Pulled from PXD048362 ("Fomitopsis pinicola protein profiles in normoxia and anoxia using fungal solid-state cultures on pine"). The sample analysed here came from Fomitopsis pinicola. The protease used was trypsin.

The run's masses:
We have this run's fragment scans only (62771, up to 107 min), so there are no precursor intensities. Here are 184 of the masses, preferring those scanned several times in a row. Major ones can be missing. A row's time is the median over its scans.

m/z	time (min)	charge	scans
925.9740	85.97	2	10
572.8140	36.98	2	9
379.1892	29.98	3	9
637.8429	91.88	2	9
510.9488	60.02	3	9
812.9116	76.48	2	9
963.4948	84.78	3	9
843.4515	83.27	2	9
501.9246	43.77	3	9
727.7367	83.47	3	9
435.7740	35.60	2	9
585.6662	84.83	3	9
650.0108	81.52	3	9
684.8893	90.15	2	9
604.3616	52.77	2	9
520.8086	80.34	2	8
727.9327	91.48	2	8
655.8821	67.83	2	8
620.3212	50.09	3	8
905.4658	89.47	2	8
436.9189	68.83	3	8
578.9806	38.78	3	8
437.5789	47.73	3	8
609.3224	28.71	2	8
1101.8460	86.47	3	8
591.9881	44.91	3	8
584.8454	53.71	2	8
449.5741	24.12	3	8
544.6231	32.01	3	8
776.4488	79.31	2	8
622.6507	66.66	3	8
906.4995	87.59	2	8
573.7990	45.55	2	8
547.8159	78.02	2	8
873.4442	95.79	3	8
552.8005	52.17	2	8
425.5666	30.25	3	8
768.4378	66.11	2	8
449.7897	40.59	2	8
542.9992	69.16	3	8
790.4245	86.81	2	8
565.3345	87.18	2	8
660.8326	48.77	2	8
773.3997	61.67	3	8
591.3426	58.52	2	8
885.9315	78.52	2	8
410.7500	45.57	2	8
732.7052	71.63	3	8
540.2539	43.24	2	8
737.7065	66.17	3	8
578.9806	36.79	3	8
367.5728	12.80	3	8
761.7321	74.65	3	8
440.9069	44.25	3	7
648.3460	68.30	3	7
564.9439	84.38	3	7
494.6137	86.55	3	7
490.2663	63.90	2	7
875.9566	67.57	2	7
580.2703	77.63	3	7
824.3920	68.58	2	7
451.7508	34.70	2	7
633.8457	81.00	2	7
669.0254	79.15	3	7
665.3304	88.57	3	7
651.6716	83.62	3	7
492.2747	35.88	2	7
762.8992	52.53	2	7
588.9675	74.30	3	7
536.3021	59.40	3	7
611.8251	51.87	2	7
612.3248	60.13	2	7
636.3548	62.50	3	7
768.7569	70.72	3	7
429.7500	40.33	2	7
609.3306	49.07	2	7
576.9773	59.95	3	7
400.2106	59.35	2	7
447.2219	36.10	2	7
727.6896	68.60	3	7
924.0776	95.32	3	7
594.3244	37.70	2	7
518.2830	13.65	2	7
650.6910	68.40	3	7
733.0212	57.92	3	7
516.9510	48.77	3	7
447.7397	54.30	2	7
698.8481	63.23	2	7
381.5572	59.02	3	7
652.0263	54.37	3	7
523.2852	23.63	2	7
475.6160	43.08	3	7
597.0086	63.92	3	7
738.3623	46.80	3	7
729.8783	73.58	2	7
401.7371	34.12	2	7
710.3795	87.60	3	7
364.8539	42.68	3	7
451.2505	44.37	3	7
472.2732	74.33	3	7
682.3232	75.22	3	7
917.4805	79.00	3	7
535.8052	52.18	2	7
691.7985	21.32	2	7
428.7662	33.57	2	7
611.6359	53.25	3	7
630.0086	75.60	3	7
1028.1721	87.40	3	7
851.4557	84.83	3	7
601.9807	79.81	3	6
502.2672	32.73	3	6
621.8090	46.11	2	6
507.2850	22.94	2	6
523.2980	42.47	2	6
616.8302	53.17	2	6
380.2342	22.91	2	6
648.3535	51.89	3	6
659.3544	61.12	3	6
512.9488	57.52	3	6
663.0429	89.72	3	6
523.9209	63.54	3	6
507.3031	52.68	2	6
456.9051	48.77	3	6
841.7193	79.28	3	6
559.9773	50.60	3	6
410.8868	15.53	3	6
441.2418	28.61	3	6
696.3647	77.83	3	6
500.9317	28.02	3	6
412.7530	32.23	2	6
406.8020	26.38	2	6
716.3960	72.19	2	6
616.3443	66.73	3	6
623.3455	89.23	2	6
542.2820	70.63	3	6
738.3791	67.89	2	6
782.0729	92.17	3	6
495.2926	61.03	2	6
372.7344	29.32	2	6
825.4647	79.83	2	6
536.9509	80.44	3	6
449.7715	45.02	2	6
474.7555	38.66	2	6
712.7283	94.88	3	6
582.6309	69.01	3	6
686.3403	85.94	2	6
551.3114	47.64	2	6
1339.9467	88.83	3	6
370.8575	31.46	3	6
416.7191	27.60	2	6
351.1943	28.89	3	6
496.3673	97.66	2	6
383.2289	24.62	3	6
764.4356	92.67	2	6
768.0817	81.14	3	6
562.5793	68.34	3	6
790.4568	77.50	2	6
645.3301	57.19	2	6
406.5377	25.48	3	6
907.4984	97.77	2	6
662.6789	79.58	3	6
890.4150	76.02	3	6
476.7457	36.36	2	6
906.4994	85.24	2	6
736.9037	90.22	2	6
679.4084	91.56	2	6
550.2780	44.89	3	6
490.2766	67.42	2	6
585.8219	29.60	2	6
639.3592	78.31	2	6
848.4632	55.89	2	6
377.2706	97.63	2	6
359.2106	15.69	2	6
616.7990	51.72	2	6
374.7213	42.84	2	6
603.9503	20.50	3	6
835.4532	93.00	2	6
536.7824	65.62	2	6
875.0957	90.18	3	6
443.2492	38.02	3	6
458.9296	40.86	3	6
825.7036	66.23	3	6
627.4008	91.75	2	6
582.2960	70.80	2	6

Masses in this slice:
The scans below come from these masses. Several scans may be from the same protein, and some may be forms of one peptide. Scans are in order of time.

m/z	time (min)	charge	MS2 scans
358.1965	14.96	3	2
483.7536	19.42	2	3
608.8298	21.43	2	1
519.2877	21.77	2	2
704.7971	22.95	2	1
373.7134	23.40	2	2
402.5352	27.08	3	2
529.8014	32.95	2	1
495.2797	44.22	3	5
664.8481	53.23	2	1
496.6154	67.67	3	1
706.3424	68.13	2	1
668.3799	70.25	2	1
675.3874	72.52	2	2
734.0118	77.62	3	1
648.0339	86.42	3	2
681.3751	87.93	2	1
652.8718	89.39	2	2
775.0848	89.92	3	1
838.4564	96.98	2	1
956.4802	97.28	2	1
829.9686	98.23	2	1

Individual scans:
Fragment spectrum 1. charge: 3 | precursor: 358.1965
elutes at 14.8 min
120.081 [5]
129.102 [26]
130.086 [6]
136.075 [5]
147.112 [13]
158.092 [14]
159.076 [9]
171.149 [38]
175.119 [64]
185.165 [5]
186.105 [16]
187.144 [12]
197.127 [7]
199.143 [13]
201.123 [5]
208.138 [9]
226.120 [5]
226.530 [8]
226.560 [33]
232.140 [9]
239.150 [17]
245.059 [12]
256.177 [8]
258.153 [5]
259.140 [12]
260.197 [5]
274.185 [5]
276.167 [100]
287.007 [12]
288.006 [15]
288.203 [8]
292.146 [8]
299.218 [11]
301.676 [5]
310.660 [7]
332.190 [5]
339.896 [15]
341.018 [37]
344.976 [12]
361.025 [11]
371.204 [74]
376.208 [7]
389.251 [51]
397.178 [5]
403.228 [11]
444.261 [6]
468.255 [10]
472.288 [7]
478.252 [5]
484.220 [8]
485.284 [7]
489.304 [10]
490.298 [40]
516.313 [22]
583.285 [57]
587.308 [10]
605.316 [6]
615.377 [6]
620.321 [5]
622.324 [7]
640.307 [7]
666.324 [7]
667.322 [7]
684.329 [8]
Peptide: VRDPDTLTR [0.99]
From: cysteine--tRNA ligase (FOMPIDRAFT_1113207, S8FU15, Fomitopsis schrenkii)
Fragment ions:
120.081 [5] b2-NH3^2
129.102 [26] ?
130.086 [6] ?
136.075 [5] ?
147.112 [13] ?
158.092 [14] y1-NH3
159.076 [9] ?
171.149 [38] ?
175.119 [64] y1
185.165 [5] ?
186.105 [16] b3^2
187.144 [12] ?
197.127 [7] ?
199.143 [13] ?
201.123 [5] ?
208.138 [9] ?
226.120 [5] b4-NH3^2
226.530 [8] ?
226.560 [33] ?
232.140 [9] ?
239.150 [17] b2-NH3
245.059 [12] ?
256.177 [8] b2
258.153 [5] y2-H2O
259.140 [12] y2-NH3
260.197 [5] ?
274.185 [5] ?
276.167 [100] y2
287.007 [12] ?
288.006 [15] ?
288.203 [8] ?
292.146 [8] b5^2
299.218 [11] ?
301.676 [5] ?
310.660 [7] ?
332.190 [5] ?
339.896 [15] ?
341.018 [37] ?
344.976 [12] ?
361.025 [11] ?
371.204 [74] b3
376.208 [7] ?
389.251 [51] y3
397.178 [5] ?
403.228 [11] ?
444.261 [6] ?
468.255 [10] b4
472.288 [7] y4-H2O
478.252 [5] y8-H2O^2
484.220 [8] ?
485.284 [7] ?
489.304 [10] ?
490.298 [40] y4
516.313 [22] ?
583.285 [57] b5
587.308 [10] ?
605.316 [6] ?
615.377 [6] ?
620.321 [5] ?
622.324 [7] ?
640.307 [7] ?
666.324 [7] b6-H2O
667.322 [7] ?
684.329 [8] b6

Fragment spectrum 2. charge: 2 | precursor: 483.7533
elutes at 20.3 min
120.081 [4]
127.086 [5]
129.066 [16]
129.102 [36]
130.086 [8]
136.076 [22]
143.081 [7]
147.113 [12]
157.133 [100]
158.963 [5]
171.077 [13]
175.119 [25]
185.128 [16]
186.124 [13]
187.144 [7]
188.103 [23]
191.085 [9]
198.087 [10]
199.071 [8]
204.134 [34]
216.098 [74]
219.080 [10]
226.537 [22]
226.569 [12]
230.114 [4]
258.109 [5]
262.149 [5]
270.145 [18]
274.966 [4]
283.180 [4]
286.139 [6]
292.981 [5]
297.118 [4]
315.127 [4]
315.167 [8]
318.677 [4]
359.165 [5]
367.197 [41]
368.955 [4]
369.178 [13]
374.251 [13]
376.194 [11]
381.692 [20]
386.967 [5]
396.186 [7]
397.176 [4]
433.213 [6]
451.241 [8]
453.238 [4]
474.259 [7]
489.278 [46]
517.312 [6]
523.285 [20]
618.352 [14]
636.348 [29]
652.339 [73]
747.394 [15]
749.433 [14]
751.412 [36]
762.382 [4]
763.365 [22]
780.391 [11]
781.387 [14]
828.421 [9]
Peptide: TNVYINSR [0.99]
From: cysteine--tRNA ligase (FOMPIDRAFT_1113207, S8FU15, Fomitopsis schrenkii)
Fragment ions:
120.081 [4] ?
127.086 [5] ?
129.066 [16] ?
129.102 [36] ?
130.086 [8] ?
136.076 [22] Y immonium
143.081 [7] ?
147.113 [12] ?
157.133 [100] ?
158.963 [5] ?
171.077 [13] ?
175.119 [25] y1
185.128 [16] ?
186.124 [13] ?
187.144 [7] ?
188.103 [23] a2
191.085 [9] ?
198.087 [10] b2-H2O
199.071 [8] b2-NH3
204.134 [34] ?
216.098 [74] b2
219.080 [10] ?
226.537 [22] ?
226.569 [12] ?
230.114 [4] ?
258.109 [5] ?
262.149 [5] y2
270.145 [18] ?
274.966 [4] ?
283.180 [4] ?
286.139 [6] ?
292.981 [5] ?
297.118 [4] ?
315.127 [4] ?
315.167 [8] b3
318.677 [4] ?
359.165 [5] y3-NH3
367.197 [41] y6-H2O^2
368.955 [4] ?
369.178 [13] ?
374.251 [13] ?
376.194 [11] y3
381.692 [20] ?
386.967 [5] ?
396.186 [7] ?
397.176 [4] ?
433.213 [6] ?
451.241 [8] ?
453.238 [4] ?
474.259 [7] ?
489.278 [46] y4
517.312 [6] ?
523.285 [20] ?
618.352 [14] ?
636.348 [29] ?
652.339 [73] y5
747.394 [15] ?
749.433 [14] ?
751.412 [36] y6
762.382 [4] ?
763.365 [22] ?
780.391 [11] ?
781.387 [14] ?
828.421 [9] ?

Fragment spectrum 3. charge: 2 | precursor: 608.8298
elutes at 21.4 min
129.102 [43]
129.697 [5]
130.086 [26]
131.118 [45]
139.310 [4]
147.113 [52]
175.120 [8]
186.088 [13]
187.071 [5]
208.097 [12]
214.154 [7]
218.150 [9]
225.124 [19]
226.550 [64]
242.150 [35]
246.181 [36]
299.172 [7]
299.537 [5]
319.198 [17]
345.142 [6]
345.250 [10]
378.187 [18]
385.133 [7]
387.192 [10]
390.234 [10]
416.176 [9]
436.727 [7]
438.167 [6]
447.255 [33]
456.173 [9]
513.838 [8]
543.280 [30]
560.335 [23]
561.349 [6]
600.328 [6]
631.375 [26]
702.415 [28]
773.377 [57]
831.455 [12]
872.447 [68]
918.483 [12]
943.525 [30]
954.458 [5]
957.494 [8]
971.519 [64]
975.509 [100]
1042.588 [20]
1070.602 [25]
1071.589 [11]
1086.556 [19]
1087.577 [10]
Peptide: IQGSEAAIGATAK [0.99]
From: D-lactate dehydrogenase (cytochrome) (FOMPIDRAFT_134292, S8ESF5, Fomitopsis schrenkii)
Fragment ions:
129.102 [43] y1-H2O
129.697 [5] ?
130.086 [26] y1-NH3
131.118 [45] ?
139.310 [4] ?
147.113 [52] y1
175.120 [8] ?
186.088 [13] int. QG
187.071 [5] ?
208.097 [12] ?
214.154 [7] a2
218.150 [9] y2
225.124 [19] b2-NH3
226.550 [64] ?
242.150 [35] b2
246.181 [36] ?
299.172 [7] b3
299.537 [5] ?
319.198 [17] y3
345.142 [6] int. GSEA
345.250 [10] ?
378.187 [18] ?
385.133 [7] ?
387.192 [10] ?
390.234 [10] y4
416.176 [9] ?
436.727 [7] ?
438.167 [6] ?
447.255 [33] y5
456.173 [9] ?
513.838 [8] ?
543.280 [30] y12-H2O^2
560.335 [23] y6
561.349 [6] ?
600.328 [6] ?
631.375 [26] y7
702.415 [28] y8
773.377 [57] ?
831.455 [12] y9
872.447 [68] ?
918.483 [12] y10
943.525 [30] ?
954.458 [5] ?
957.494 [8] y11-H2O
971.519 [64] ?
975.509 [100] y11
1042.588 [20] ?
1070.602 [25] ?
1071.589 [11] ?
1086.556 [19] ?
1087.577 [10] ?

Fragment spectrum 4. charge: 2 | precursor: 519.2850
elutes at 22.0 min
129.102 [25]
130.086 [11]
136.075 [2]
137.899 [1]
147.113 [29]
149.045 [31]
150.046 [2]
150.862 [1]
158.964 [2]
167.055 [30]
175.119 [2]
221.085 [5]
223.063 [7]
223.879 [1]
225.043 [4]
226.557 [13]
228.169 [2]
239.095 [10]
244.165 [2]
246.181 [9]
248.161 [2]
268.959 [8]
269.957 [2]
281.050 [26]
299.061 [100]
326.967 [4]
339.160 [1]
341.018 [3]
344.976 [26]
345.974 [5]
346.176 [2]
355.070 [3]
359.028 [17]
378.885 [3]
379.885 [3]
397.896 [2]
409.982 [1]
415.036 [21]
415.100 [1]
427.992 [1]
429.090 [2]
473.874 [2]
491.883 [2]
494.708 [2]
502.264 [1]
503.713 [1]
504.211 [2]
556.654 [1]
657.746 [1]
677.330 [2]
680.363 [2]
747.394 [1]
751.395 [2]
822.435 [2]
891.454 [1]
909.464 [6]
Peptide: KSAAGFDLTK [0.90]
From: D-lactate dehydrogenase (cytochrome) (FOMPIDRAFT_134292, S8ESF5, Fomitopsis schrenkii)
Fragment ions:
129.102 [25] y1-H2O
130.086 [11] y1-NH3
136.075 [2] ?
137.899 [1] ?
147.113 [29] y1
149.045 [31] ?
150.046 [2] ?
150.862 [1] ?
158.964 [2] ?
167.055 [30] ?
175.119 [2] ?
221.085 [5] ?
223.063 [7] ?
223.879 [1] ?
225.043 [4] ?
226.557 [13] ?
228.169 [2] ?
239.095 [10] ?
244.165 [2] ?
246.181 [9] ?
248.161 [2] y2
268.959 [8] ?
269.957 [2] ?
281.050 [26] ?
299.061 [100] ?
326.967 [4] ?
339.160 [1] b7^2
341.018 [3] ?
344.976 [26] ?
345.974 [5] ?
346.176 [2] ?
355.070 [3] ?
359.028 [17] ?
378.885 [3] ?
379.885 [3] ?
397.896 [2] ?
409.982 [1] ?
415.036 [21] ?
415.100 [1] ?
427.992 [1] ?
429.090 [2] ?
473.874 [2] ?
491.883 [2] ?
494.708 [2] ?
502.264 [1] ?
503.713 [1] ?
504.211 [2] ?
556.654 [1] ?
657.746 [1] ?
677.330 [2] b7
680.363 [2] y6
747.394 [1] ?
751.395 [2] y7
822.435 [2] y8
891.454 [1] b9
909.464 [6] y9

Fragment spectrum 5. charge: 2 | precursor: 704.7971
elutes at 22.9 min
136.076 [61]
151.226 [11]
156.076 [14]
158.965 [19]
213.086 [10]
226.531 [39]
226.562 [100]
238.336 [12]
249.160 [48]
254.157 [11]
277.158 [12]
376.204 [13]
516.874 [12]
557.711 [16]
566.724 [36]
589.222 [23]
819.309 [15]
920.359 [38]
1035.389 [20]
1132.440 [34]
Peptide: LYPDTTESSSDGH [0.99]
From: D-lactate dehydrogenase (cytochrome) (FOMPIDRAFT_134292, S8ESF5, Fomitopsis schrenkii)
Fragment ions:
136.076 [61] Y immonium
151.226 [11] ?
156.076 [14] y1
158.965 [19] ?
213.086 [10] int. PD
226.531 [39] ?
226.562 [100] ?
238.336 [12] ?
249.160 [48] a2
254.157 [11] ?
277.158 [12] b2
376.204 [13] ?
516.874 [12] ?
557.711 [16] ?
566.724 [36] y11^2
589.222 [23] y6
819.309 [15] y8
920.359 [38] y9
1035.389 [20] y10
1132.440 [34] y11

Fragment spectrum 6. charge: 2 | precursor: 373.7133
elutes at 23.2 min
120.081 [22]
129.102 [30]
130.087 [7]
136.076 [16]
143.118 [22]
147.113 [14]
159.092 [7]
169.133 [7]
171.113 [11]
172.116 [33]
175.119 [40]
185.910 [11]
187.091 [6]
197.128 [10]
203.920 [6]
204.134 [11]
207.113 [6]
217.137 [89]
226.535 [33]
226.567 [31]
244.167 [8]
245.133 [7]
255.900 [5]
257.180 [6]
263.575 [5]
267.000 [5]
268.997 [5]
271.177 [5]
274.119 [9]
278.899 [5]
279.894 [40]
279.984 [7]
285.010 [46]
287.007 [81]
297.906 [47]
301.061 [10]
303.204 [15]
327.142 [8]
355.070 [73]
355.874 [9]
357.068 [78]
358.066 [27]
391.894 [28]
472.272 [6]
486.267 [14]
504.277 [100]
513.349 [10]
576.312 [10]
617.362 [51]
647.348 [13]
Peptide: VASWVGK [0.90]
From: cysteine--tRNA ligase (FOMPIDRAFT_1113207, S8FU15, Fomitopsis schrenkii)
Fragment ions:
120.081 [22] ?
129.102 [30] y1-H2O
130.087 [7] y1-NH3
136.076 [16] ?
143.118 [22] a2
147.113 [14] y1
159.092 [7] W immonium
169.133 [7] ?
171.113 [11] b2
172.116 [33] ?
175.119 [40] ?
185.910 [11] ?
187.091 [6] ?
197.128 [10] ?
203.920 [6] ?
204.134 [11] y2
207.113 [6] ?
217.137 [89] ?
226.535 [33] ?
226.567 [31] ?
244.167 [8] ?
245.133 [7] ?
255.900 [5] ?
257.180 [6] ?
263.575 [5] ?
267.000 [5] ?
268.997 [5] ?
271.177 [5] ?
274.119 [9] ?
278.899 [5] ?
279.894 [40] ?
279.984 [7] ?
285.010 [46] ?
287.007 [81] ?
297.906 [47] ?
301.061 [10] ?
303.204 [15] y3
327.142 [8] ?
355.070 [73] ?
355.874 [9] ?
357.068 [78] ?
358.066 [27] ?
391.894 [28] ?
472.272 [6] ?
486.267 [14] ?
504.277 [100] ?
513.349 [10] ?
576.312 [10] y5
617.362 [51] ?
647.348 [13] y6

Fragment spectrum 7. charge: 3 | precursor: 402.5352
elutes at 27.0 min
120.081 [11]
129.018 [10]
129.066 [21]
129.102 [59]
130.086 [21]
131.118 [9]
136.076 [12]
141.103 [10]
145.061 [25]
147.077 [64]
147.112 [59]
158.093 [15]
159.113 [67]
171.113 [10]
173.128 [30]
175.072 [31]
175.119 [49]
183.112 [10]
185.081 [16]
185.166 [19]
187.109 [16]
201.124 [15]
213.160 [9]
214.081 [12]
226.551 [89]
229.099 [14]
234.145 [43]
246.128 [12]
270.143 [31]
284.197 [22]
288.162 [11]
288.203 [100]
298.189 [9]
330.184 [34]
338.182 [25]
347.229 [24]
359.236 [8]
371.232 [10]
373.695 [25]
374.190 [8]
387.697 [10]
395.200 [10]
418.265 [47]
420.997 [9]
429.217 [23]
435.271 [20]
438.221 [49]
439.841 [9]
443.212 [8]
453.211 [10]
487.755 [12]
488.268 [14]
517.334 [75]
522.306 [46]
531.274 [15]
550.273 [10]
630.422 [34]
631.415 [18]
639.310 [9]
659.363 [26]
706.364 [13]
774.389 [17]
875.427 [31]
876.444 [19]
Peptide: GSSVTDHSIFR [0.98]
From: cysteine--tRNA ligase (FOMPIDRAFT_1113207, S8FU15, Fomitopsis schrenkii)
Fragment ions:
120.081 [11] F immonium
129.018 [10] ?
129.066 [21] ?
129.102 [59] ?
130.086 [21] ?
131.118 [9] ?
136.076 [12] ?
141.103 [10] ?
145.061 [25] b2
147.077 [64] ?
147.112 [59] ?
158.093 [15] y1-NH3
159.113 [67] ?
171.113 [10] ?
173.128 [30] ?
175.072 [31] ?
175.119 [49] y1
183.112 [10] ?
185.081 [16] ?
185.166 [19] ?
187.109 [16] ?
201.124 [15] ?
213.160 [9] ?
214.081 [12] b3-H2O
226.551 [89] ?
229.099 [14] ?
234.145 [43] ?
246.128 [12] ?
270.143 [31] ?
284.197 [22] ?
288.162 [11] ?
288.203 [100] ?
298.189 [9] ?
330.184 [34] y5^2
338.182 [25] int. HSI
347.229 [24] ?
359.236 [8] ?
371.232 [10] ?
373.695 [25] ?
374.190 [8] ?
387.697 [10] y6^2
395.200 [10] ?
418.265 [47] ?
420.997 [9] ?
429.217 [23] y7-H2O^2
435.271 [20] y3
438.221 [49] y7^2
439.841 [9] ?
443.212 [8] ?
453.211 [10] int. VTDH
487.755 [12] y8^2
488.268 [14] ?
517.334 [75] ?
522.306 [46] y4
531.274 [15] y9^2
550.273 [10] ?
630.422 [34] ?
631.415 [18] ?
639.310 [9] ?
659.363 [26] y5
706.364 [13] ?
774.389 [17] y6
875.427 [31] y7
876.444 [19] ?

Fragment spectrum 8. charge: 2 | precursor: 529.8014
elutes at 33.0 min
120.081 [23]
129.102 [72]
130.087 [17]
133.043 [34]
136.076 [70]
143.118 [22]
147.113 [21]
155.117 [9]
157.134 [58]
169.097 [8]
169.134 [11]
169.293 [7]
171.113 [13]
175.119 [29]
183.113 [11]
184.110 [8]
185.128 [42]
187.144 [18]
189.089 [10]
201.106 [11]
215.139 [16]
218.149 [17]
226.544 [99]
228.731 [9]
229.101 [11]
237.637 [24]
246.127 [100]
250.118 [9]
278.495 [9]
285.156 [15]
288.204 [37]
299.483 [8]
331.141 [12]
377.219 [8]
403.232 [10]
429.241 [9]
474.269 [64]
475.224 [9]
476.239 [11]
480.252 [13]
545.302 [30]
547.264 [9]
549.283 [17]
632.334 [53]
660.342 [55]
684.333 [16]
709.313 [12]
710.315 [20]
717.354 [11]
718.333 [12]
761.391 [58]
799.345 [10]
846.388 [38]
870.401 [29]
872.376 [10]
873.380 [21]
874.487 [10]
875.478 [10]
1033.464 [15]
Peptide: not identified

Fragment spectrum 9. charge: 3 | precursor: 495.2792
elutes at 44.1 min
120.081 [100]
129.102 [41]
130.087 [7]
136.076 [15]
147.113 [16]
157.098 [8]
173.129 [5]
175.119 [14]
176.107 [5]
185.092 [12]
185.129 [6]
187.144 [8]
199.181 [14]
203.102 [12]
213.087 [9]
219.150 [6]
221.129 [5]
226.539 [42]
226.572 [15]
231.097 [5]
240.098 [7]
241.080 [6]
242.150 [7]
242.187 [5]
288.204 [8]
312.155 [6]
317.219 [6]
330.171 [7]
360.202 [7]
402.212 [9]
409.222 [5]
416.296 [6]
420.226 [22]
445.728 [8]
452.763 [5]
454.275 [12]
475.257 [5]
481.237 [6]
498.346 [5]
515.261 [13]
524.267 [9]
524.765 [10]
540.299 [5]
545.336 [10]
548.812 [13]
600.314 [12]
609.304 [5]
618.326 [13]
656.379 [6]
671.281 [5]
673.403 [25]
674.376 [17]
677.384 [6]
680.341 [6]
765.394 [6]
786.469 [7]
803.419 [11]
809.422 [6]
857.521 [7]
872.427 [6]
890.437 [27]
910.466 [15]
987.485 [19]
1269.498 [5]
Peptide: QEIQQAIQELRK [0.99]
From: D-lactate dehydrogenase (cytochrome) (FOMPIDRAFT_134292, S8ESF5, Fomitopsis schrenkii)
Fragment ions:
120.081 [100] ?
129.102 [41] y1-H2O
130.087 [7] y1-NH3
136.076 [15] ?
147.113 [16] y1
157.098 [8] ?
173.129 [5] ?
175.119 [14] ?
176.107 [5] ?
185.092 [12] ?
185.129 [6] ?
187.144 [8] ?
199.181 [14] ?
203.102 [12] ?
213.087 [9] ?
219.150 [6] ?
221.129 [5] ?
226.539 [42] ?
226.572 [15] ?
231.097 [5] ?
240.098 [7] b2-H2O
241.080 [6] b2-NH3
242.150 [7] ?
242.187 [5] ?
288.204 [8] ?
312.155 [6] ?
317.219 [6] ?
330.171 [7] ?
360.202 [7] ?
402.212 [9] ?
409.222 [5] ?
416.296 [6] y3
420.226 [22] ?
445.728 [8] ?
452.763 [5] ?
454.275 [12] ?
475.257 [5] ?
481.237 [6] b4-H2O
498.346 [5] ?
515.261 [13] ?
524.267 [9] ?
524.765 [10] ?
540.299 [5] ?
545.336 [10] y4
548.812 [13] y9-NH3^2
600.314 [12] ?
609.304 [5] b5-H2O
618.326 [13] ?
656.379 [6] y5-NH3
671.281 [5] ?
673.403 [25] y5
674.376 [17] ?
677.384 [6] ?
680.341 [6] b6-H2O
765.394 [6] ?
786.469 [7] y6
803.419 [11] ?
809.422 [6] ?
857.521 [7] y7
872.427 [6] ?
890.437 [27] ?
910.466 [15] ?
987.485 [19] ?
1269.498 [5] ?

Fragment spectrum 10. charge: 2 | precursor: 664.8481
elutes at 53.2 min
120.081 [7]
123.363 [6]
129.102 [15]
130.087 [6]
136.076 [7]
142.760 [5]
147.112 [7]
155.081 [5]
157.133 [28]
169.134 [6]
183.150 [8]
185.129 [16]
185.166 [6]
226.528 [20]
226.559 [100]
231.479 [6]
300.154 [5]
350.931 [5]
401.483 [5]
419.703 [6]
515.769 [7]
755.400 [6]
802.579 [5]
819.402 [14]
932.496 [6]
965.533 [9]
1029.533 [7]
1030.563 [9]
Peptide: AIDPLNIM[Oxidation]NPSK [0.90]
From: D-lactate dehydrogenase (cytochrome) (FOMPIDRAFT_134292, S8ESF5, Fomitopsis schrenkii)
Fragment ions:
120.081 [7] ?
123.363 [6] ?
129.102 [15] y1-H2O
130.087 [6] y1-NH3
136.076 [7] ?
142.760 [5] ?
147.112 [7] y1
155.081 [5] ?
157.133 [28] a2
169.134 [6] ?
183.150 [8] ?
185.129 [16] b2
185.166 [6] ?
226.528 [20] ?
226.559 [100] ?
231.479 [6] ?
300.154 [5] b3
350.931 [5] ?
401.483 [5] ?
419.703 [6] ?
515.769 [7] ?
755.400 [6] y7-CH4SO
802.579 [5] ?
819.402 [14] y7
932.496 [6] y8
965.533 [9] y9-CH4SO
1029.533 [7] y9
1030.563 [9] ?

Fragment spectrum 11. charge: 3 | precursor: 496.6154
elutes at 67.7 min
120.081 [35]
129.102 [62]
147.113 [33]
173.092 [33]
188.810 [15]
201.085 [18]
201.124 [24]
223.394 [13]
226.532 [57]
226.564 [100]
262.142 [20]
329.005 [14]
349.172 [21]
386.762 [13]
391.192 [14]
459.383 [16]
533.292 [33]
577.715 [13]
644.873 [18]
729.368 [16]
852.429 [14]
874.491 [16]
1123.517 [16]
Peptide: AETALKDILALSDK [0.99]
From: cysteine--tRNA ligase (FOMPIDRAFT_1113207, S8FU15, Fomitopsis schrenkii)
Fragment ions:
120.081 [35] ?
129.102 [62] y1-H2O
147.113 [33] y1
173.092 [33] a2
188.810 [15] ?
201.085 [18] b2
201.124 [24] ?
223.394 [13] ?
226.532 [57] ?
226.564 [100] ?
262.142 [20] y2
329.005 [14] ?
349.172 [21] y3
386.762 [13] ?
391.192 [14] ?
459.383 [16] ?
533.292 [33] y5
577.715 [13] ?
644.873 [18] ?
729.368 [16] b7
852.429 [14] ?
874.491 [16] y8
1123.517 [16] ?

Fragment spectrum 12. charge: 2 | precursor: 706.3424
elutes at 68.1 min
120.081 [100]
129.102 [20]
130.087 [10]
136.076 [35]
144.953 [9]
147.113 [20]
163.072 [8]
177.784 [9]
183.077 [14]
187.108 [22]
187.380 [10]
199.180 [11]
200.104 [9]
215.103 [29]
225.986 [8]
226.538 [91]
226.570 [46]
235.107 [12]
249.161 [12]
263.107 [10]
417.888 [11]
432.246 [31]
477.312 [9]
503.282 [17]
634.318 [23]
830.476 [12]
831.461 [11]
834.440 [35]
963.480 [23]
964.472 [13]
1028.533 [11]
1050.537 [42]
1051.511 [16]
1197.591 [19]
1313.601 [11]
Peptide: VDFSESLMAGEVK [0.99]
From: cysteine--tRNA ligase (FOMPIDRAFT_1113207, S8FU15, Fomitopsis schrenkii)
Fragment ions:
120.081 [100] F immonium
129.102 [20] y1-H2O
130.087 [10] y1-NH3
136.076 [35] ?
144.953 [9] ?
147.113 [20] y1
163.072 [8] ?
177.784 [9] ?
183.077 [14] ?
187.108 [22] a2
187.380 [10] ?
199.180 [11] ?
200.104 [9] ?
215.103 [29] b2
225.986 [8] ?
226.538 [91] ?
226.570 [46] ?
235.107 [12] int. FS
249.161 [12] ?
263.107 [10] ?
417.888 [11] ?
432.246 [31] y4
477.312 [9] ?
503.282 [17] y5
634.318 [23] y6
830.476 [12] ?
831.461 [11] ?
834.440 [35] y8
963.480 [23] y9
964.472 [13] ?
1028.533 [11] ?
1050.537 [42] ?
1051.511 [16] ?
1197.591 [19] y11
1313.601 [11] ?

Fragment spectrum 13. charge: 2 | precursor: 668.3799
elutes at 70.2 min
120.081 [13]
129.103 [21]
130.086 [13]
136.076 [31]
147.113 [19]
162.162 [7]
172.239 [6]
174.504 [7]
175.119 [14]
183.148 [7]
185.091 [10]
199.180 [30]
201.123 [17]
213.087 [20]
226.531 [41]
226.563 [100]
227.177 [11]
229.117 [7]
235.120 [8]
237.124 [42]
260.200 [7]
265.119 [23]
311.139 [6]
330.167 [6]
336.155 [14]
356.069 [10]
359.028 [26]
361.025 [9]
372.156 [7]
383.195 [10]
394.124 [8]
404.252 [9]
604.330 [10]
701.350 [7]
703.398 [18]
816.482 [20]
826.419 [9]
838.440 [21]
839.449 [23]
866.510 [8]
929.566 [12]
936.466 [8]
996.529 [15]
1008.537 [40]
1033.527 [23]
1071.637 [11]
Peptide: TYAAILVAEGSLK [0.99]
From: cysteine--tRNA ligase (FOMPIDRAFT_1113207, S8FU15, Fomitopsis schrenkii)
Fragment ions:
120.081 [13] ?
129.103 [21] y1-H2O
130.086 [13] y1-NH3
136.076 [31] Y immonium
147.113 [19] y1
162.162 [7] ?
172.239 [6] ?
174.504 [7] ?
175.119 [14] ?
183.148 [7] ?
185.091 [10] ?
199.180 [30] ?
201.123 [17] ?
213.087 [20] ?
226.531 [41] ?
226.563 [100] ?
227.177 [11] ?
229.117 [7] ?
235.120 [8] ?
237.124 [42] a2
260.200 [7] y2
265.119 [23] b2
311.139 [6] ?
330.167 [6] ?
336.155 [14] b3
356.069 [10] ?
359.028 [26] ?
361.025 [9] ?
372.156 [7] ?
383.195 [10] ?
394.124 [8] ?
404.252 [9] y4
604.330 [10] y6
701.350 [7] ?
703.398 [18] y7
816.482 [20] y8
826.419 [9] ?
838.440 [21] ?
839.449 [23] ?
866.510 [8] ?
929.566 [12] y9
936.466 [8] ?
996.529 [15] ?
1008.537 [40] ?
1033.527 [23] ?
1071.637 [11] y11

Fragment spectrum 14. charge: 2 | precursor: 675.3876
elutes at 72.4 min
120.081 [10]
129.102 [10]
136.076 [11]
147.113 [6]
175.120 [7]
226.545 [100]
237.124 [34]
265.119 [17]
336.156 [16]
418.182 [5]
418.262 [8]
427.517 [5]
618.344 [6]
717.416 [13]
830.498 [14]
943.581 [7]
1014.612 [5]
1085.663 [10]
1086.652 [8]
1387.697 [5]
Relative to scan 13, this peptide measures about 14.02 Da heavier. Shared peaks include that scan's b2, b3 and y1. Moved by the same mass: scan 13's y6 to 618.34, y7 to 717.42, y8 to 830.50, y9 to 943.58, y11 to 1085.66.
Peptide: TYAAILVAE[Methyl]GSLK [0.65]
From: cysteine--tRNA ligase (FOMPIDRAFT_1113207, S8FU15, Fomitopsis schrenkii), if the peptide is right
Fragment ions:
120.081 [10] ?
129.102 [10] y1-H2O
136.076 [11] Y immonium
147.113 [6] y1
175.120 [7] ?
226.545 [100] ?
237.124 [34] a2
265.119 [17] b2
336.156 [16] b3
418.182 [5] ?
418.262 [8] ?
427.517 [5] ?
618.344 [6] y6
717.416 [13] y7
830.498 [14] y8
943.581 [7] y9
1014.612 [5] y10
1085.663 [10] y11
1086.652 [8] ?
1387.697 [5] ?

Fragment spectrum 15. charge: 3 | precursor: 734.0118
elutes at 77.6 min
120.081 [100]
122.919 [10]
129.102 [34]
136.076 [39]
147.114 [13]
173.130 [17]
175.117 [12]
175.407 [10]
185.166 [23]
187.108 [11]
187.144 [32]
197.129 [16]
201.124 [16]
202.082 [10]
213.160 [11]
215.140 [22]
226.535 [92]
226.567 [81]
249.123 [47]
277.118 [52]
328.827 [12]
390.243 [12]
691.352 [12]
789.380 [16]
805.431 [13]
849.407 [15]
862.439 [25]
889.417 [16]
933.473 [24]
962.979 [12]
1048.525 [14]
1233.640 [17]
Peptide: FEFAQTDEEAVELWDSRK [0.90]
From: D-lactate dehydrogenase (cytochrome) (FOMPIDRAFT_134292, S8ESF5, Fomitopsis schrenkii)
Fragment ions:
120.081 [100] F immonium
122.919 [10] ?
129.102 [34] y1-H2O
136.076 [39] ?
147.114 [13] y1
173.130 [17] ?
175.117 [12] ?
175.407 [10] ?
185.166 [23] ?
187.108 [11] ?
187.144 [32] ?
197.129 [16] ?
201.124 [16] ?
202.082 [10] ?
213.160 [11] ?
215.140 [22] ?
226.535 [92] ?
226.567 [81] ?
249.123 [47] a2
277.118 [52] b2
328.827 [12] ?
390.243 [12] y3
691.352 [12] y5
789.380 [16] y13^2
805.431 [13] ?
849.407 [15] ?
862.439 [25] ?
889.417 [16] ?
933.473 [24] y7
962.979 [12] ?
1048.525 [14] ?
1233.640 [17] ?

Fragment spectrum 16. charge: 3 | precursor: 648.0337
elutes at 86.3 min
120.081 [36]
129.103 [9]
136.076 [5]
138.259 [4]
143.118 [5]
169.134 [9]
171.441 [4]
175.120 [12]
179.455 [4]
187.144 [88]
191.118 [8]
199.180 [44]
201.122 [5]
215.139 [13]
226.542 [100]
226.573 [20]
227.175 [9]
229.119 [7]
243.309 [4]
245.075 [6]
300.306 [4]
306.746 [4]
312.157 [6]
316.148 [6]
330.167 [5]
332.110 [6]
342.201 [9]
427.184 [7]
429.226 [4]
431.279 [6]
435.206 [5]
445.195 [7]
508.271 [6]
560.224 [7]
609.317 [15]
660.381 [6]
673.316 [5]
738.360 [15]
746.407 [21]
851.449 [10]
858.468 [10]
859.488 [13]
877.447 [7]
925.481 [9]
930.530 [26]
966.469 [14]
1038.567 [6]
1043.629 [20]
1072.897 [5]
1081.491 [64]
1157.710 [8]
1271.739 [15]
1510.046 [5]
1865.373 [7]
Peptide: LIDESIDILAISLDKQR [0.99]
From: cysteine--tRNA ligase (FOMPIDRAFT_1113207, S8FU15, Fomitopsis schrenkii)
Fragment ions:
120.081 [36] ?
129.103 [9] ?
136.076 [5] ?
138.259 [4] ?
143.118 [5] ?
169.134 [9] ?
171.441 [4] ?
175.120 [12] y1
179.455 [4] ?
187.144 [88] ?
191.118 [8] ?
199.180 [44] a2
201.122 [5] ?
215.139 [13] ?
226.542 [100] ?
226.573 [20] ?
227.175 [9] b2
229.119 [7] ?
243.309 [4] ?
245.075 [6] ?
300.306 [4] ?
306.746 [4] ?
312.157 [6] ?
316.148 [6] int. SID
330.167 [5] ?
332.110 [6] int. DES
342.201 [9] b3
427.184 [7] ?
429.226 [4] ?
431.279 [6] y3
435.206 [5] ?
445.195 [7] ?
508.271 [6] ?
560.224 [7] ?
609.317 [15] ?
660.381 [6] ?
673.316 [5] ?
738.360 [15] ?
746.407 [21] y6
851.449 [10] ?
858.468 [10] y15^2
859.488 [13] y7
877.447 [7] ?
925.481 [9] ?
930.530 [26] y8
966.469 [14] ?
1038.567 [6] ?
1043.629 [20] y9
1072.897 [5] ?
1081.491 [64] ?
1157.710 [8] ?
1271.739 [15] y11
1510.046 [5] ?
1865.373 [7] ?
Probable second peptide in the scan: TLDDLETFWR, 2+, precursor 648.32. Ions: b2 215.14, b3 330.17, b4 445.20, y3 508.27, y4 609.32, y5 738.36, y6 851.45, y7 966.47, y8 1081.49

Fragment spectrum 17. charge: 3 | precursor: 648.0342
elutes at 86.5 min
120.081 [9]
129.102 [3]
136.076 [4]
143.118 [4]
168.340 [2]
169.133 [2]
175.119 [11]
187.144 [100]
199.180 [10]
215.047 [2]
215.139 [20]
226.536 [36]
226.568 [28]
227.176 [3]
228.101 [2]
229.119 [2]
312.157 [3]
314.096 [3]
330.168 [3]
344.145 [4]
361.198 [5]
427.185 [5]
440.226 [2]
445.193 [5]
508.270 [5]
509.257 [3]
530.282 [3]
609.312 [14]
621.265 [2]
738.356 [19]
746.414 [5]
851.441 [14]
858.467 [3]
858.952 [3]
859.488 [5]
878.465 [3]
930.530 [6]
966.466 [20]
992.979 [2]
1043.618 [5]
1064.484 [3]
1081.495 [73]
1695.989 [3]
The same precursor as scan 16 and at about the same time. Shared peaks include scan 16's b2, y1, y6, y7, y8, y9 and y15^2.
Peptide: LIDESIDILAISLDKQR [0.90]
From: cysteine--tRNA ligase (FOMPIDRAFT_1113207, S8FU15, Fomitopsis schrenkii)
Fragment ions:
120.081 [9] ?
129.102 [3] ?
136.076 [4] ?
143.118 [4] ?
168.340 [2] ?
169.133 [2] ?
175.119 [11] y1
187.144 [100] ?
199.180 [10] a2
215.047 [2] ?
215.139 [20] ?
226.536 [36] ?
226.568 [28] ?
227.176 [3] b2
228.101 [2] ?
229.119 [2] ?
312.157 [3] ?
314.096 [3] ?
330.168 [3] ?
344.145 [4] ?
361.198 [5] ?
427.185 [5] ?
440.226 [2] ?
445.193 [5] ?
508.270 [5] ?
509.257 [3] ?
530.282 [3] ?
609.312 [14] ?
621.265 [2] ?
738.356 [19] ?
746.414 [5] y6
851.441 [14] ?
858.467 [3] y15^2
858.952 [3] ?
859.488 [5] y7
878.465 [3] ?
930.530 [6] y8
966.466 [20] ?
992.979 [2] ?
1043.618 [5] y9
1064.484 [3] ?
1081.495 [73] ?
1695.989 [3] ?
Probable second peptide in the scan: TLDDLETFWR, 2+, precursor 648.32. Ions: b2 215.14, b3 330.17, y2 361.20, b4 445.19, y4 609.31, y5 738.36, y6 851.44, y7 966.47, y8 1081.50

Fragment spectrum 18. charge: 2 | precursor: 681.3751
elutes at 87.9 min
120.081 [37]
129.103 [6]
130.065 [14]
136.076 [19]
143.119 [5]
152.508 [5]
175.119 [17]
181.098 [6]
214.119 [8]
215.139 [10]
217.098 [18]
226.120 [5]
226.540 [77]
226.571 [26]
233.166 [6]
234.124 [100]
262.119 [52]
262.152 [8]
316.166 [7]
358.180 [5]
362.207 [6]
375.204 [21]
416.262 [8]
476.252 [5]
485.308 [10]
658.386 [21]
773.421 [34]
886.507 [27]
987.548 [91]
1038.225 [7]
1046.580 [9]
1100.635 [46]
Peptide: NFITIDEILQR [0.99]
From: cysteine--tRNA ligase (FOMPIDRAFT_1113207, S8FU15, Fomitopsis schrenkii)
Fragment ions:
120.081 [37] F immonium
129.103 [6] ?
130.065 [14] ?
136.076 [19] ?
143.119 [5] ?
152.508 [5] ?
175.119 [17] y1
181.098 [6] ?
214.119 [8] ?
215.139 [10] int. IT
217.098 [18] ?
226.120 [5] ?
226.540 [77] ?
226.571 [26] ?
233.166 [6] ?
234.124 [100] a2
262.119 [52] b2
262.152 [8] ?
316.166 [7] ?
358.180 [5] b3-NH3
362.207 [6] int. FIT
375.204 [21] b3
416.262 [8] y3
476.252 [5] b4
485.308 [10] ?
658.386 [21] y5
773.421 [34] y6
886.507 [27] y7
987.548 [91] y8
1038.225 [7] ?
1046.580 [9] ?
1100.635 [46] y9

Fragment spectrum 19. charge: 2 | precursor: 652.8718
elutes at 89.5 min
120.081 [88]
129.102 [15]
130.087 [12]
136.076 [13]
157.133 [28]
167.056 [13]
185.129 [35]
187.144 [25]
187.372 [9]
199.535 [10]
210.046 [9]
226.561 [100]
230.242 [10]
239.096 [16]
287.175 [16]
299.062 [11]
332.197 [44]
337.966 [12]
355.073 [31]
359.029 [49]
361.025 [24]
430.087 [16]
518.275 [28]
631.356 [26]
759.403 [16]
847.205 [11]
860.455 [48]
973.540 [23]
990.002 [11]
Peptide: LAFLTQLWNAK [0.99]
From: cysteine--tRNA ligase (FOMPIDRAFT_1113207, S8FU15, Fomitopsis schrenkii)
Fragment ions:
120.081 [88] F immonium
129.102 [15] y1-H2O
130.087 [12] y1-NH3
136.076 [13] ?
157.133 [28] a2
167.056 [13] ?
185.129 [35] b2
187.144 [25] ?
187.372 [9] ?
199.535 [10] ?
210.046 [9] ?
226.561 [100] ?
230.242 [10] ?
239.096 [16] ?
287.175 [16] ?
299.062 [11] ?
332.197 [44] b3
337.966 [12] ?
355.073 [31] ?
359.029 [49] ?
361.025 [24] ?
430.087 [16] ?
518.275 [28] y4
631.356 [26] y5
759.403 [16] y6
847.205 [11] ?
860.455 [48] y7
973.540 [23] b8
990.002 [11] ?

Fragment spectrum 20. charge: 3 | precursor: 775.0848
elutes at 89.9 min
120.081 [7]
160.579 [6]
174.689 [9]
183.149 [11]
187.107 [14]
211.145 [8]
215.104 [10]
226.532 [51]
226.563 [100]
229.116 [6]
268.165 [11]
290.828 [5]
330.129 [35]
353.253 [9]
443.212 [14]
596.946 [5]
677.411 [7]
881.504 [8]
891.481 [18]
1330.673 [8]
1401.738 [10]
Peptide: DVDLVPLGIALDDQEDGKALVK [0.90]
From: cysteine--tRNA ligase (FOMPIDRAFT_1113207, S8FU15, Fomitopsis schrenkii)
Fragment ions:
120.081 [7] ?
160.579 [6] ?
174.689 [9] ?
183.149 [11] ?
187.107 [14] a2
211.145 [8] ?
215.104 [10] b2
226.532 [51] ?
226.563 [100] ?
229.116 [6] ?
268.165 [11] int. PLG
290.828 [5] ?
330.129 [35] b3
353.253 [9] ?
443.212 [14] b4
596.946 [5] ?
677.411 [7] ?
881.504 [8] ?
891.481 [18] y17^2
1330.673 [8] y12
1401.738 [10] y13

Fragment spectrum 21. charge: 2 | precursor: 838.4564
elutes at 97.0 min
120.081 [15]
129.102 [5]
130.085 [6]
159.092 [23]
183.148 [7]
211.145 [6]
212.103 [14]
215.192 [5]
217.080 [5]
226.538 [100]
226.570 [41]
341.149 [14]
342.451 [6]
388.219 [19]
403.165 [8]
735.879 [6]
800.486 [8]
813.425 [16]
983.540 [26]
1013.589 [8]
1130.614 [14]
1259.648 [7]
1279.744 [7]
Peptide: SEWFLNVTVVLPSGK [0.90]
From: D-lactate dehydrogenase (cytochrome) (FOMPIDRAFT_134292, S8ESF5, Fomitopsis schrenkii)
Fragment ions:
120.081 [15] F immonium
129.102 [5] y1-H2O
130.085 [6] y1-NH3
159.092 [23] W immonium
183.148 [7] ?
211.145 [6] ?
212.103 [14] ?
215.192 [5] ?
217.080 [5] b2
226.538 [100] ?
226.570 [41] ?
341.149 [14] ?
342.451 [6] ?
388.219 [19] y4
403.165 [8] b3
735.879 [6] ?
800.486 [8] y8
813.425 [16] ?
983.540 [26] ?
1013.589 [8] y10
1130.614 [14] ?
1259.648 [7] ?
1279.744 [7] ?

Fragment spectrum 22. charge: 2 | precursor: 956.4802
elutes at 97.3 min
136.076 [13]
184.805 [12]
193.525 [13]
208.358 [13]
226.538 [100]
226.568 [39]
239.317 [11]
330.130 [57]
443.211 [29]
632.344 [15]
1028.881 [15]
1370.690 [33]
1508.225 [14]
Peptide: DVDLVPLGIALDDQEDGK [0.60]
From: cysteine--tRNA ligase (FOMPIDRAFT_1113207, S8FU15, Fomitopsis schrenkii), if the peptide is right
Fragment ions:
136.076 [13] ?
184.805 [12] ?
193.525 [13] ?
208.358 [13] ?
226.538 [100] ?
226.568 [39] ?
239.317 [11] ?
330.130 [57] b3
443.211 [29] b4
632.344 [15] ?
1028.881 [15] ?
1370.690 [33] y13
1508.225 [14] ?

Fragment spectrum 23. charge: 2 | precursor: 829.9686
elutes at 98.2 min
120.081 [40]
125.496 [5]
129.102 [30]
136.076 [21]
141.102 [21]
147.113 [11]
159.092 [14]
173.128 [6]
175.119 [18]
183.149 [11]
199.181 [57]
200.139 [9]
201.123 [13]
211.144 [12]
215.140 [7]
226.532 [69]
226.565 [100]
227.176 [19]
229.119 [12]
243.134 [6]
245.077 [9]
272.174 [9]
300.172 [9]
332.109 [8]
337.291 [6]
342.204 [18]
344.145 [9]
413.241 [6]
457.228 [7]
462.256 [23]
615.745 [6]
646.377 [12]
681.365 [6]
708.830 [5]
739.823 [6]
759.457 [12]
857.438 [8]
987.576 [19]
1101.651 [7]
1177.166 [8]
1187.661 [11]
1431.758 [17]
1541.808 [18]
Peptide: LIDESIDILAISLDK as its M+1 isotope [0.99]
From: cysteine--tRNA ligase (FOMPIDRAFT_1113207, S8FU15, Fomitopsis schrenkii)
Fragment ions:
120.081 [40] ?
125.496 [5] ?
129.102 [30] y1-H2O
136.076 [21] ?
141.102 [21] ?
147.113 [11] y1
159.092 [14] ?
173.128 [6] ?
175.119 [18] ?
183.149 [11] ?
199.181 [57] a2
200.139 [9] ?
201.123 [13] ?
211.144 [12] ?
215.140 [7] ?
226.532 [69] ?
226.565 [100] ?
227.176 [19] b2
229.119 [12] ?
243.134 [6] ?
245.077 [9] ?
272.174 [9] ?
300.172 [9] ?
332.109 [8] int. DES
337.291 [6] ?
342.204 [18] b3
344.145 [9] ?
413.241 [6] int. DILA
457.228 [7] ?
462.256 [23] y4
615.745 [6] ?
646.377 [12] y6
681.365 [6] ?
708.830 [5] ?
739.823 [6] ?
759.457 [12] y7
857.438 [8] ?
987.576 [19] y9
1101.651 [7] ?
1177.166 [8] ?
1187.661 [11] ?
1431.758 [17] y13
1541.808 [18] ?

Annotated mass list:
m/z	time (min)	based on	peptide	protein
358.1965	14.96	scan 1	VRDPDTLTR	cysteine--tRNA ligase (S8FU15)
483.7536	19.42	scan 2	TNVYINSR	cysteine--tRNA ligase (S8FU15)
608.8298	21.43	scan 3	IQGSEAAIGATAK	D-lactate dehydrogenase (cytochrome) (S8ESF5)
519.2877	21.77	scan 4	KSAAGFDLTK	D-lactate dehydrogenase (cytochrome) (S8ESF5)
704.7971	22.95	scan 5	LYPDTTESSSDGH	D-lactate dehydrogenase (cytochrome) (S8ESF5)
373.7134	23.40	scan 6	VASWVGK	cysteine--tRNA ligase (S8FU15)
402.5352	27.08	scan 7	GSSVTDHSIFR	cysteine--tRNA ligase (S8FU15)
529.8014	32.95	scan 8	unlabelled	-
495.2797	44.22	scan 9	QEIQQAIQELRK	D-lactate dehydrogenase (cytochrome) (S8ESF5)
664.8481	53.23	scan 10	AIDPLNIM[Oxidation]NPSK	D-lactate dehydrogenase (cytochrome) (S8ESF5)
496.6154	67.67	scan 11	AETALKDILALSDK	cysteine--tRNA ligase (S8FU15)
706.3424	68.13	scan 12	VDFSESLMAGEVK	cysteine--tRNA ligase (S8FU15)
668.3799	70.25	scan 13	TYAAILVAEGSLK	cysteine--tRNA ligase (S8FU15)
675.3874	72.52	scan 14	TYAAILVAE[Methyl]GSLK (uncertain)	cysteine--tRNA ligase (S8FU15), if the peptide is right
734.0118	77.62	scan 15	FEFAQTDEEAVELWDSRK	D-lactate dehydrogenase (cytochrome) (S8ESF5)
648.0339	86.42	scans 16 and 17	LIDESIDILAISLDKQR	cysteine--tRNA ligase (S8FU15)
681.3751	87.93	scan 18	NFITIDEILQR	cysteine--tRNA ligase (S8FU15)
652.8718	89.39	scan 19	LAFLTQLWNAK	cysteine--tRNA ligase (S8FU15)
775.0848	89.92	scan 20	DVDLVPLGIALDDQEDGKALVK	cysteine--tRNA ligase (S8FU15)
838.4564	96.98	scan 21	SEWFLNVTVVLPSGK	D-lactate dehydrogenase (cytochrome) (S8ESF5)
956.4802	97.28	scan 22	DVDLVPLGIALDDQEDGK (uncertain)	cysteine--tRNA ligase (S8FU15), if the peptide is right
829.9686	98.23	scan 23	LIDESIDILAISLDK as its M+1 isotope	cysteine--tRNA ligase (S8FU15)

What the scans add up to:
- Scans 1, 2, 6, 7, 11, 12, 13, 16, 17, 18, 19, 20 and 23: 12 peptides of cysteine--tRNA ligase (FOMPIDRAFT_1113207, S8FU15, Fomitopsis schrenkii). These scans cover residues 185-197, 209-236, 255-263, 432-442, 450-473, 547-554, 566-572, 628-641 and 644-665 of its 777 residues. Scans 14 and 22 may belong here too.
- Scans 3, 4, 5, 9, 10, 15 and 21: 7 peptides of D-lactate dehydrogenase (cytochrome) (FOMPIDRAFT_134292, S8ESF5, Fomitopsis schrenkii). These scans cover residues 64-75, 228-242, 252-261, 349-361, 375-392 and 513-537 of its 537 residues.